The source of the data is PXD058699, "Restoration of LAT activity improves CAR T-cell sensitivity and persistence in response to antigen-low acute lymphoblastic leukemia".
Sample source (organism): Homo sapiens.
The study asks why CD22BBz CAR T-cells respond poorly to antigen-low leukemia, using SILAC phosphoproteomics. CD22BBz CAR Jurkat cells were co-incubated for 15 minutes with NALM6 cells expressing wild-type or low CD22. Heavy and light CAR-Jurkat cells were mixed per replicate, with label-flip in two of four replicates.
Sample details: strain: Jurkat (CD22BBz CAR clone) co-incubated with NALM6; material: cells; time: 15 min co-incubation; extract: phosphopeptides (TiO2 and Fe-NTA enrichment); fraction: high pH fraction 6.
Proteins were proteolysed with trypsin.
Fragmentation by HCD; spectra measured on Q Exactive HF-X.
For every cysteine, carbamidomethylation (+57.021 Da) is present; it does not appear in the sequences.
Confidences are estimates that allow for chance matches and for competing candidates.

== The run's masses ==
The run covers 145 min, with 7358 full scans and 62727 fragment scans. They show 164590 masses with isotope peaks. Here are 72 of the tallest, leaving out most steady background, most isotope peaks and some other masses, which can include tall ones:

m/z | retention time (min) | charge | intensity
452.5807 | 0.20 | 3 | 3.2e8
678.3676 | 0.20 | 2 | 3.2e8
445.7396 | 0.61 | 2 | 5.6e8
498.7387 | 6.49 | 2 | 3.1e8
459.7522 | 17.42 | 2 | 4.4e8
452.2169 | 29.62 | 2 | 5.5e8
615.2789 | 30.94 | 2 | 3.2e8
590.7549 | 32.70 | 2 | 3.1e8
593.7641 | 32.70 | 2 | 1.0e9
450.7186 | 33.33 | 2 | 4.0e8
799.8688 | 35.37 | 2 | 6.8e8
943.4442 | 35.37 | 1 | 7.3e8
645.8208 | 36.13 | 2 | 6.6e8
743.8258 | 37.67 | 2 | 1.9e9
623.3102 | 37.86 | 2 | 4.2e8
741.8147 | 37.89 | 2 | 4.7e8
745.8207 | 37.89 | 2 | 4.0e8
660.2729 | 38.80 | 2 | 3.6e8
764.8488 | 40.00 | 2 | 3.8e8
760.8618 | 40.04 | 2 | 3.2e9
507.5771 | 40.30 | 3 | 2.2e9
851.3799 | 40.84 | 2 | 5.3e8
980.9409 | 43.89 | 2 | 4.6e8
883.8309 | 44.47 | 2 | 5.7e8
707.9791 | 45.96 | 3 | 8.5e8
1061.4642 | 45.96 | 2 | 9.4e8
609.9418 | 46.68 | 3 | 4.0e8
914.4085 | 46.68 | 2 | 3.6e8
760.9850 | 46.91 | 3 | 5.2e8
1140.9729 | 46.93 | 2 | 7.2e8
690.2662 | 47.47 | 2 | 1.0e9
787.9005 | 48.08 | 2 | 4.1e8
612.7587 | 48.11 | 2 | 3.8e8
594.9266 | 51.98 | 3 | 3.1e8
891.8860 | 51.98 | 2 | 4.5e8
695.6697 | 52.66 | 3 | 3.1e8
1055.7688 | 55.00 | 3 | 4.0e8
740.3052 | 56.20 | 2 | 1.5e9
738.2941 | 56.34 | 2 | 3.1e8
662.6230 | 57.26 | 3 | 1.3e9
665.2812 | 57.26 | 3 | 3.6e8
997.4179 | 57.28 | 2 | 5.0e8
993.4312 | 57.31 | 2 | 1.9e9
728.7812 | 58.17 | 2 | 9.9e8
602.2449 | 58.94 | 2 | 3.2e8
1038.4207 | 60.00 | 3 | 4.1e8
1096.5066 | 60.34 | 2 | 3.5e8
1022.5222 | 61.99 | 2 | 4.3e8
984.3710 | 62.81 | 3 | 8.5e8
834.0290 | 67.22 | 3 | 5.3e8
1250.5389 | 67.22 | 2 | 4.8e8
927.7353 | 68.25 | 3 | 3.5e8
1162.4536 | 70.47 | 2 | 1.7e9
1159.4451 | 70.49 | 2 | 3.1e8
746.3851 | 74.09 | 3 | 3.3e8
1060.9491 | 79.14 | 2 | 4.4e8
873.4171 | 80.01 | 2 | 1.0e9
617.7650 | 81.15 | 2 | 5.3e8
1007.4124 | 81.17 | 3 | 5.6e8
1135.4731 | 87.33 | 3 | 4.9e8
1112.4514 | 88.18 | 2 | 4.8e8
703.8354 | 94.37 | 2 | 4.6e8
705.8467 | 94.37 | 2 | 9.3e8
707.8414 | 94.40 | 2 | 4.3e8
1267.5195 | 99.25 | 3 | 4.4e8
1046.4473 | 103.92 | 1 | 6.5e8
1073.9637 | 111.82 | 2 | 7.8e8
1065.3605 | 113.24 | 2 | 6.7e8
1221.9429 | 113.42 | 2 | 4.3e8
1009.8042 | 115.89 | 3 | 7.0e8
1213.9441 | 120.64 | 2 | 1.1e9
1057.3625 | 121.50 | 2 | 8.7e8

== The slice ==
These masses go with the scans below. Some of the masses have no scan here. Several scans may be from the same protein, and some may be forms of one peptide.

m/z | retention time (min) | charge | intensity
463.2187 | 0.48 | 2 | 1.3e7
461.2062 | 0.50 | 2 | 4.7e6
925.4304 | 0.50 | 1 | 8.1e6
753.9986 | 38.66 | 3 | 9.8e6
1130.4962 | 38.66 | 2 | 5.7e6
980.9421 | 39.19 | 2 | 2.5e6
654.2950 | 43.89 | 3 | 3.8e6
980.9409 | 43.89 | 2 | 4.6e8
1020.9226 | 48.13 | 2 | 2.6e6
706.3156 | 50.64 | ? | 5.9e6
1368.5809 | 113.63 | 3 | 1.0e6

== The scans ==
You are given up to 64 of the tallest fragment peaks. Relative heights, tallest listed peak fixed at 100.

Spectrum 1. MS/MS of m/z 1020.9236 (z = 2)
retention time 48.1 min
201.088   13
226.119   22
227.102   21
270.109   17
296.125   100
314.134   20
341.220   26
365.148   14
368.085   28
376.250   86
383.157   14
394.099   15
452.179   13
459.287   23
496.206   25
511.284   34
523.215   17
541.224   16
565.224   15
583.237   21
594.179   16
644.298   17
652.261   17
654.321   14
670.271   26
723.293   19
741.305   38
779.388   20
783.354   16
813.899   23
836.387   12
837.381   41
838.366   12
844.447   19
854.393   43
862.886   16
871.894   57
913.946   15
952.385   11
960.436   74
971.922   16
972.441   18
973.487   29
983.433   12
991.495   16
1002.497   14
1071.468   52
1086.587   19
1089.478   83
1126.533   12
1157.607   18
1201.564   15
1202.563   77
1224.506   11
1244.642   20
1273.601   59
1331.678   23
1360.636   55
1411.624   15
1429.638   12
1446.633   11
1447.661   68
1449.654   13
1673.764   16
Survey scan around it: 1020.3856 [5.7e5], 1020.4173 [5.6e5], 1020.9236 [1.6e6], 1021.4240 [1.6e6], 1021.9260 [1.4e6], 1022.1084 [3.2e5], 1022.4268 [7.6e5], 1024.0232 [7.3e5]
Identified fragments:
- 201.088: b2
- 226.119: internal PQ
- 227.102: internal PE
- 270.109: b3-H3PO4
- 296.125: internal PES-H2O
- 314.134: internal PES
- 368.085: b3
- 376.250: y3
- 394.099: internal ES[Phospho]P
- 459.287: y4-H3PO4
- 496.206: b5-H3PO4
- 583.237: b6-H3PO4
- 594.179: b5
- 644.298: y5
- 670.271: b7-H3PO4
- 741.305: b8-H3PO4
- 837.381: y15++
- 854.393: b9-H3PO4
- 871.894: y16-H3PO4++
- 960.436: y8
- 983.433: b10-H3PO4
- 991.495: y9-H3PO4
- 1071.468: y9-H2O
- 1089.478: y9
- 1202.563: y10
- 1273.601: y11
- 1360.636: y12
- 1447.661: y13
- 1673.764: y15
Candidate peptides:
- AES[Phospho]PESSAIESTQST[Phospho]PQK[Label:2H(4)] (0.90)
- AES[Phospho]PESSAIESTQS[Phospho]TPQK[Label:2H(4)] (0.10)
Localization is not certain.
From: Sister chromatid cohesion protein PDS5 homolog B (PDS5B, Q9NTI5)

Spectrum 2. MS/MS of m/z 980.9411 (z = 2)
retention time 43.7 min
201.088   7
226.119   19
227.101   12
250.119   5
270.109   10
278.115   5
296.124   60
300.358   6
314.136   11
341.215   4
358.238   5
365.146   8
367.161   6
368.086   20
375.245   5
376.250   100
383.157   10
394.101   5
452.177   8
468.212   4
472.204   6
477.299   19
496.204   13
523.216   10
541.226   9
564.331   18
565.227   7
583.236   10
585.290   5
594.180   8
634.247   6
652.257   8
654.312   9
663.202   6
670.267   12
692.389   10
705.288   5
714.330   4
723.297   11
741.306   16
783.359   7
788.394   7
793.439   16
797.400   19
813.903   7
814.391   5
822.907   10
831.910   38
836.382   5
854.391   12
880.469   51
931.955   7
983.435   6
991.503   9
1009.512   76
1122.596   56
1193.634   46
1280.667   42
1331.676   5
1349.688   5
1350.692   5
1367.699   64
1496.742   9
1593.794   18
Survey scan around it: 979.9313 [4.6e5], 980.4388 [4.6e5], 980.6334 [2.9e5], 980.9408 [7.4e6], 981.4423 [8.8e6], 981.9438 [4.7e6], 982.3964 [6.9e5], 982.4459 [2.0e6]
Against scan 1, this peptide measures about 79.96 Da lighter. Recurring here: that scan's b2, b3, b5 and y3. Moved by the same mass: scan 1's y5 to 564.331, y8 to 880.469, y9 to 1009.512, y10 to 1122.596, y11 to 1193.634.
Identified fragments:
- 201.088: b2
- 226.119: internal PQ
- 227.101: internal PE
- 270.109: b3-H3PO4
- 296.124: internal PES-H2O
- 314.136: internal PES
- 358.238: y3-H2O
- 367.161: b4-H3PO4
- 368.086: b3
- 376.250: y3
- 394.101: internal ES[Phospho]P
- 472.204: internal PESSA
- 477.299: y4
- 496.204: b5-H3PO4
- 564.331: y5
- 583.236: b6-H3PO4
- 585.290: internal PESSAI
- 594.180: b5
- 663.202: b6-H2O
- 670.267: b7-H3PO4
- 692.389: y6
- 741.306: b8-H3PO4
- 788.394: y15-H2O++
- 793.439: y7
- 797.400: y15++
- 831.910: y16-H3PO4++
- 854.391: b9-H3PO4
- 880.469: y8
- 931.955: parent-H3PO4++
- 983.435: b10-H3PO4
- 991.503: y9-H2O
- 1009.512: y9
- 1122.596: y10
- 1193.634: y11
- 1280.667: y12
- 1349.688: y13-H2O
- 1350.692: y13-H2O M+1
- 1367.699: y13
- 1496.742: y14
- 1593.794: y15
Candidate peptides:
- AES[Phospho]PESSAIESTQSTPQK[Label:2H(4)] (0.99)
From: Sister chromatid cohesion protein PDS5 homolog B (PDS5B, Q9NTI5)

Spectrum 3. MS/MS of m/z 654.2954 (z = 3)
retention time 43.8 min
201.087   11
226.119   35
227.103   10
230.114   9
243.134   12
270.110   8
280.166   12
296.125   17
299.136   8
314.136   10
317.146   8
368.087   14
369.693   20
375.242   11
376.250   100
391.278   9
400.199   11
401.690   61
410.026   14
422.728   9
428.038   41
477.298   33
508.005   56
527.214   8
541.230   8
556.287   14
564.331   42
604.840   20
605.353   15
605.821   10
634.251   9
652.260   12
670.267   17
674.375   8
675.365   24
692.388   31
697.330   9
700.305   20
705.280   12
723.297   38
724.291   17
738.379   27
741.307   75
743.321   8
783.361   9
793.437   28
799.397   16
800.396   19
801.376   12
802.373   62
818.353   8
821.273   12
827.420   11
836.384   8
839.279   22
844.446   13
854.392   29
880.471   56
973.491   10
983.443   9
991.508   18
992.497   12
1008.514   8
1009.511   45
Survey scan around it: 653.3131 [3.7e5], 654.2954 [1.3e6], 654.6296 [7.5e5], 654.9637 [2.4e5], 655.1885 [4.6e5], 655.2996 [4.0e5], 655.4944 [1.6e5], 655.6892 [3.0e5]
The same neutral mass as scan 2, in a different charge state and at about the same time. Recurring here: that scan's b3, y3, y4, y5, y6, y7, y8 and y9.
Identified fragments:
- 201.087: b2
- 226.119: internal PQ
- 227.103: internal PE
- 230.114: internal TQ
- 243.134: internal IE
- 270.110: b3-H3PO4
- 296.125: internal PES-H2O
- 299.136: internal STQ-H2O
- 314.136: internal PES
- 317.146: internal STQ
- 368.087: b3
- 376.250: y3
- 477.298: y4
- 564.331: y5
- 670.267: b7-H3PO4
- 674.375: y6-H2O
- 675.365: y6-NH3
- 692.388: y6
- 741.307: b8-H3PO4
- 793.437: y7
- 821.273: b8-H2O
- 839.279: b8
- 854.392: b9-H3PO4
- 880.471: y8
- 983.443: b10-H3PO4
- 991.508: y9-H2O
- 1009.511: y9
Candidate peptides:
- AES[Phospho]PESSAIESTQSTPQK[Label:2H(4)] (0.90)
- AESPES[Phospho]SAIESTQSTPQK[Label:2H(4)] (0.05)
Localization is not certain.
From: Sister chromatid cohesion protein PDS5 homolog B (PDS5B, Q9NTI5)

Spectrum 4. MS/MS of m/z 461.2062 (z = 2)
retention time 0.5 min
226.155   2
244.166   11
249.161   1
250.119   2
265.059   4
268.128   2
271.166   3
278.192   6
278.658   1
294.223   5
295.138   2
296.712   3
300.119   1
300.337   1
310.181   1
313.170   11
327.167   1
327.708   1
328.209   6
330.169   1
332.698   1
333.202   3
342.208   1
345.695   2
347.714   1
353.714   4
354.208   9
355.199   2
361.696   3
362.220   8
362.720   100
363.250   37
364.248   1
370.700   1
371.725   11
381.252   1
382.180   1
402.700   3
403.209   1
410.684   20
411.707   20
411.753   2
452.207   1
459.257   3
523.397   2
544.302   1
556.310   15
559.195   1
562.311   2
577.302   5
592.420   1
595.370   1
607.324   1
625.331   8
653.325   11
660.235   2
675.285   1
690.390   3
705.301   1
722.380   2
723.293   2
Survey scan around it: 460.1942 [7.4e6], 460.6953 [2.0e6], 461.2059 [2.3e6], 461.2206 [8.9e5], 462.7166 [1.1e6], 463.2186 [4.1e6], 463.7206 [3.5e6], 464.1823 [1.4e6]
Identified fragments:
- 226.155: y2-H2O
- 244.166: y2
- 268.128: b3-H3PO4
- 278.658: y5++
- 313.170: y6-H3PO4++
- 355.199: y3-NH3
- 361.696: y7-H3PO4++
- 410.684: y7++
- 452.207: parent-H2O++
- 459.257: y4
- 556.310: y5
- 625.331: y6-H3PO4
- 660.235: b6-H2O
- 705.301: y6-H2O
- 722.380: y7-H3PO4
Candidate peptides:
- TPS[Phospho]PSQPK (0.90)
From: Sister chromatid cohesion protein PDS5 homolog B (PDS5B, Q9NTI5)

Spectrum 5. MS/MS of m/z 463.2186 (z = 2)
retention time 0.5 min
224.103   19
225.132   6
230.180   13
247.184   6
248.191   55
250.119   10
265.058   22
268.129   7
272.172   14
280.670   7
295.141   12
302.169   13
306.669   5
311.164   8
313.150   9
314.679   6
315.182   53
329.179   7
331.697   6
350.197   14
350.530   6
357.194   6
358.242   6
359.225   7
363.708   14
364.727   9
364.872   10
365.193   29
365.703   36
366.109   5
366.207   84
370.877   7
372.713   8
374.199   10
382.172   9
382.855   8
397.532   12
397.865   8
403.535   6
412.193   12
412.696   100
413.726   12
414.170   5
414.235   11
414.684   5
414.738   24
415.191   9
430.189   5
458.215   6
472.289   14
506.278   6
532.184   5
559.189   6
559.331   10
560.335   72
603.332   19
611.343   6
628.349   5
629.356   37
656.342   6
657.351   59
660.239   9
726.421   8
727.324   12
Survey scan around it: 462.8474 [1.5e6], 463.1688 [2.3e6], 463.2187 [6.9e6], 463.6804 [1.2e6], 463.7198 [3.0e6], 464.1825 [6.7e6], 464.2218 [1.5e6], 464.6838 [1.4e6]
Against scan 4, the neutral mass is about 4.02 Da heavier. Moved by the same mass, divided by the ion's charge: scan 4's y2 to 248.191, y5 to 560.335, y5++ to 280.670, y7++ to 412.696.
Identified fragments:
- 230.180: y2-H2O
- 248.191: y2
- 268.129: b3-H3PO4
- 280.670: y5++
- 295.141: internal PSQ-H2O
- 313.150: internal PSQ
- 315.182: y6-H3PO4++
- 358.242: y3-H2O
- 359.225: y3-NH3
- 363.708: y7-H3PO4++
- 366.109: b3
- 412.696: y7++
- 414.235: parent-H3PO4++
- 532.184: b5-H2O
- 560.335: y5
- 629.356: y6-H3PO4
- 660.239: b6-H2O
- 727.324: y6
Candidate peptides:
- TPS[Phospho]PSQPK[Label:2H(4)] (0.90)
From: Sister chromatid cohesion protein PDS5 homolog B (PDS5B, Q9NTI5)

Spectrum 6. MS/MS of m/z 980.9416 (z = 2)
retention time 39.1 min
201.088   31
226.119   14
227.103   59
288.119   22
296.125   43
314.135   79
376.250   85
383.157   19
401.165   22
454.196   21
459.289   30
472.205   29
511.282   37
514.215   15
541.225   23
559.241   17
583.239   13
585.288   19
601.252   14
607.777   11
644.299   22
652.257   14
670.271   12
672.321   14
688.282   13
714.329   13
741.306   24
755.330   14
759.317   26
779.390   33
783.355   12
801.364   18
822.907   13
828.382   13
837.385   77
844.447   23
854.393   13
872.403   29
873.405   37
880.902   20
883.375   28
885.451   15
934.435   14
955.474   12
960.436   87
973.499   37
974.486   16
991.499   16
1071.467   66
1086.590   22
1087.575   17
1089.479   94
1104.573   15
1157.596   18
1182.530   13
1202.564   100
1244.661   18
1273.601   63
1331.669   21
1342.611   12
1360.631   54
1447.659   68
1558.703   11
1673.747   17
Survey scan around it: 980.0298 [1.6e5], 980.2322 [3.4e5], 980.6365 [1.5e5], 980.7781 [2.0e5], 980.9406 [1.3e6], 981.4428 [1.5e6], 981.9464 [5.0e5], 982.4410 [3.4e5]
Relative to scan 1, this peptide measures about 79.96 Da lighter. Shared peaks include scan 1's y8, y9, y10, y11, y12, y13, y15 and y15++. Moved by the same mass: that scan's b3 to 288.119, b5 to 514.215.
Identified fragments:
- 201.088: b2
- 226.119: internal PQ
- 227.103: internal PE
- 288.119: b3
- 296.125: internal ESP-H2O
- 314.135: internal ESP
- 376.250: y3
- 401.165: internal SPES
- 459.289: y4-H3PO4
- 472.205: internal PESSA
- 514.215: b5
- 583.239: b6-H2O
- 585.288: internal PESSAI
- 601.252: b6
- 644.299: y5
- 670.271: b7-H2O
- 688.282: b7
- 741.306: b8-H2O
- 755.330: y6-NH3
- 759.317: b8
- 828.382: y15-H2O++
- 837.385: y15++
- 854.393: b9-H2O
- 872.403: b9
- 873.405: y7
- 880.902: y16++
- 960.436: y8
- 991.499: y9-H3PO4
- 1071.467: y9-H2O
- 1089.479: y9
- 1202.564: y10
- 1273.601: y11
- 1342.611: y12-H2O
- 1360.631: y12
- 1447.659: y13
- 1558.703: y14-H2O
- 1673.747: y15
Candidate peptides:
- AESPESSAIESTQST[Phospho]PQK[Label:2H(4)] (0.95)
- AESPESSAIESTQS[Phospho]TPQK[Label:2H(4)] (0.05)
Localization is not certain.
From: Sister chromatid cohesion protein PDS5 homolog B (PDS5B, Q9NTI5)

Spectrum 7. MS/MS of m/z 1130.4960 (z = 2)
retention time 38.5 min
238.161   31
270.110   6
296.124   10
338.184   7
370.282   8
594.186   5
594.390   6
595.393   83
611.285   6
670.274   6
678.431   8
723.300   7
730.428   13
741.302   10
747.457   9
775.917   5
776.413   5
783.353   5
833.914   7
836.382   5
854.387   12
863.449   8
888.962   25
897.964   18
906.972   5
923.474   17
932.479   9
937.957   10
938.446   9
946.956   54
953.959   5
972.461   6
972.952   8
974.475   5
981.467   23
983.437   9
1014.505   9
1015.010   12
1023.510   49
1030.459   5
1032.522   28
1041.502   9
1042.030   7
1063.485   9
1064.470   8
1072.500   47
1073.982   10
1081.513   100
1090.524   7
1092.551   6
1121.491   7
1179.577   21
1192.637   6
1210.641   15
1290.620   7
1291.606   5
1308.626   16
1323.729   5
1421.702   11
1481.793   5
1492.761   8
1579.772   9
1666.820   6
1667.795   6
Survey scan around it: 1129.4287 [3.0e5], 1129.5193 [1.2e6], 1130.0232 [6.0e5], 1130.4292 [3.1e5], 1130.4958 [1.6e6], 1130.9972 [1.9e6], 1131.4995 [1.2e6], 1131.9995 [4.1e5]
Against scan 1, the neutral mass is about 219.14 Da heavier. Recurring here: scan 1's b5. Moved by the same mass: that scan's y3 to 595.393 (y5 here), y5 to 863.449 (y7 here), y8 to 1179.577 (y10 here), y9 to 1308.626 (y11 here), y10 to 1421.702 (y12 here).
Identified fragments:
- 238.161: y2
- 270.110: b3-H3PO4
- 370.282: y3
- 594.186: b5
- 595.393: y5
- 670.274: b7-H3PO4
- 678.431: y6-H3PO4
- 741.302: b8-H3PO4
- 776.413: y6
- 833.914: y15++
- 854.387: b9-H3PO4
- 863.449: y7
- 897.964: y17-H3PO4++
- 937.957: y17-H2O++
- 938.446: y17-NH3++
- 946.956: y17++
- 974.475: y8-NH3
- 981.467: y18-H3PO4++
- 983.437: b10-H3PO4
- 1030.459: y18++
- 1081.513: parent-H3PO4++
- 1092.551: y9
- 1121.491: parent-H2O++
- 1179.577: y10
- 1210.641: y11-H3PO4
- 1290.620: y11-H2O
- 1291.606: y11-NH3
- 1308.626: y11
- 1323.729: y12-H3PO4
- 1421.702: y12
- 1481.793: y14-H3PO4
- 1492.761: y13
- 1579.772: y14
- 1666.820: y15
Candidate peptides:
- AES[Phospho]PESSAIESTQST[Phospho]PQK[Label:2H(4)]GR[Label:13C(6)] (0.98)
From: Sister chromatid cohesion protein PDS5 homolog B (PDS5B, Q9NTI5)

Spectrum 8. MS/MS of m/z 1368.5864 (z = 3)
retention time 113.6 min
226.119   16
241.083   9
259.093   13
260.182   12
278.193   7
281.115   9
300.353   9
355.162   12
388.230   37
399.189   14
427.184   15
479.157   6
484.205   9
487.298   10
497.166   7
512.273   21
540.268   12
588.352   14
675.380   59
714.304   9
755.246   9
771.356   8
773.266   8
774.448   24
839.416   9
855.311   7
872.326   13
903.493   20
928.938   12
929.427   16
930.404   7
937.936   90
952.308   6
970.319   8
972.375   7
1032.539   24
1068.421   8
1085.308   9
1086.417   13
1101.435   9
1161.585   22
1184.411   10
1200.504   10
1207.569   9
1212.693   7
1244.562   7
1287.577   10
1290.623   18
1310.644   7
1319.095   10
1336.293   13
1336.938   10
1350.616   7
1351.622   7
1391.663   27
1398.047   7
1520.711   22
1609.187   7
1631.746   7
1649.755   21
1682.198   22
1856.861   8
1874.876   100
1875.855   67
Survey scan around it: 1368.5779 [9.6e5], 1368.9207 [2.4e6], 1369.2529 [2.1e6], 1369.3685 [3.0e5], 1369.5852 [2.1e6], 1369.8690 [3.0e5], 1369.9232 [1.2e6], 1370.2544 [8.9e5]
Identified fragments:
- 226.119: internal PQ
- 241.083: internal EE-H2O
- 259.093: internal EE
- 355.162: internal PQE
- 388.230: y3
- 399.189: internal SPVD
- 427.184: internal PVDD
- 484.205: internal PQEE
- 487.298: y4
- 540.268: internal PVDDI
- 588.352: y5
- 675.380: y6
- 773.266: b7-H3PO4
- 774.448: y7
- 872.326: b8-H3PO4
- 903.493: y8
- 928.938: y16-H2O++
- 929.427: y16-NH3++
- 937.936: y16++
- 952.308: b8-H2O
- 970.319: b8
- 1032.539: y9
- 1086.417: b10-H3PO4
- 1161.585: y10
- 1184.411: b10
- 1207.569: y21++
- 1290.623: y11
- 1391.663: y12
- 1520.711: y13
- 1631.746: y14-H2O
- 1649.755: y14
- 1856.861: y16-H2O
- 1874.876: y16
Candidate peptides:
- ENDS[Phospho]SEEVDVFQGSSPVDDIPQEETEEEEVSTVNVR (0.45)
- ENDSS[Phospho]EEVDVFQGSSPVDDIPQEETEEEEVSTVNVR (0.45)
Localization is not certain.
From: Sister chromatid cohesion protein PDS5 homolog B (PDS5B, Q9NTI5)

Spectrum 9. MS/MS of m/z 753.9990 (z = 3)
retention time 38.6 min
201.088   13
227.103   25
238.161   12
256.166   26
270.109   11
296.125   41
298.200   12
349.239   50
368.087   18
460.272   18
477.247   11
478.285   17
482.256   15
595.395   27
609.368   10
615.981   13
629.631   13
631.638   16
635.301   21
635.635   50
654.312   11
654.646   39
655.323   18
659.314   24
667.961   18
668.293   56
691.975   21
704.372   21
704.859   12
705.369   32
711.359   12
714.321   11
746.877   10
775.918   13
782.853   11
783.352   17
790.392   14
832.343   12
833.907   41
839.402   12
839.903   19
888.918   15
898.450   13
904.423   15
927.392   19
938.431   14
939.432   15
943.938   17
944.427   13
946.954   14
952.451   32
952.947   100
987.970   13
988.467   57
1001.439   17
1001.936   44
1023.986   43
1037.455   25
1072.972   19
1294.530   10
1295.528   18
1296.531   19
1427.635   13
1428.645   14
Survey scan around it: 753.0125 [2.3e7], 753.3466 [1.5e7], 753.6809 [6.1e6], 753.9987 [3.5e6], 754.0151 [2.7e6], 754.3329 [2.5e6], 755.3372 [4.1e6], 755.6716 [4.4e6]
Identified fragments:
- 201.088: b2
- 238.161: y2
- 270.109: b3-H3PO4
- 298.200: y5++
- 368.087: b3
- 595.395: y5
- 631.638: y17+++
- 711.359: y12++
- 746.877: y13++
- 790.392: y14++
- 833.907: y15++
- 946.954: y17++
Candidate peptides:
- AES[Phospho]PESSAIES[Phospho]TQSTPQK[Label:2H(4)]GR[Label:13C(6)] (0.45)
- AES[Phospho]PESSAIESTQS[Phospho]TPQK[Label:2H(4)]GR[Label:13C(6)] (0.25)
- AES[Phospho]PESSAIESTQST[Phospho]PQK[Label:2H(4)]GR[Label:13C(6)] (0.10)
- AES[Phospho]PESSAIEST[Phospho]QSTPQK[Label:2H(4)]GR[Label:13C(6)] (0.10)
Localization is not certain.
From: Sister chromatid cohesion protein PDS5 homolog B (PDS5B, Q9NTI5)

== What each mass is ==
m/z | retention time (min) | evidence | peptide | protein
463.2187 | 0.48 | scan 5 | TPS[Phospho]PSQPK[Label:2H(4)] | PDS5B
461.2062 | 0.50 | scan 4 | TPS[Phospho]PSQPK | PDS5B
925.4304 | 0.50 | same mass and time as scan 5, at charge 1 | TPS[Phospho]PSQPK[Label:2H(4)] | PDS5B
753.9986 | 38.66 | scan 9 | AES[Phospho]PESSAIES[Phospho]TQSTPQK[Label:2H(4)]GR[Label:13C(6)] (site uncertain) | PDS5B
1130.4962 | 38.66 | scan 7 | AES[Phospho]PESSAIESTQST[Phospho]PQK[Label:2H(4)]GR[Label:13C(6)] | PDS5B
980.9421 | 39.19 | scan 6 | AESPESSAIESTQST[Phospho]PQK[Label:2H(4)] (site uncertain) | PDS5B
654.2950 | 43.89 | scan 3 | AES[Phospho]PESSAIESTQSTPQK[Label:2H(4)] (site uncertain) | PDS5B
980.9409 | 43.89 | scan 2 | AES[Phospho]PESSAIESTQSTPQK[Label:2H(4)] | PDS5B
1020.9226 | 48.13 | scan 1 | AES[Phospho]PESSAIESTQST[Phospho]PQK[Label:2H(4)] (site uncertain) | PDS5B
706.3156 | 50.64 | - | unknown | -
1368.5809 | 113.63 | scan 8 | ENDS[Phospho]SEEVDVFQGSSPVDDIPQEETEEEEVSTVNVR (site uncertain) | PDS5B

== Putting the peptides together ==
- Scans 1, 2, 3, 4, 5, 6, 7, 8 and 9: 4 peptides of Sister chromatid cohesion protein PDS5 homolog B (PDS5B, Q9NTI5). These scans cover residues 1356-1375, 1381-1388 and 1403-1438 of its 1447 residues.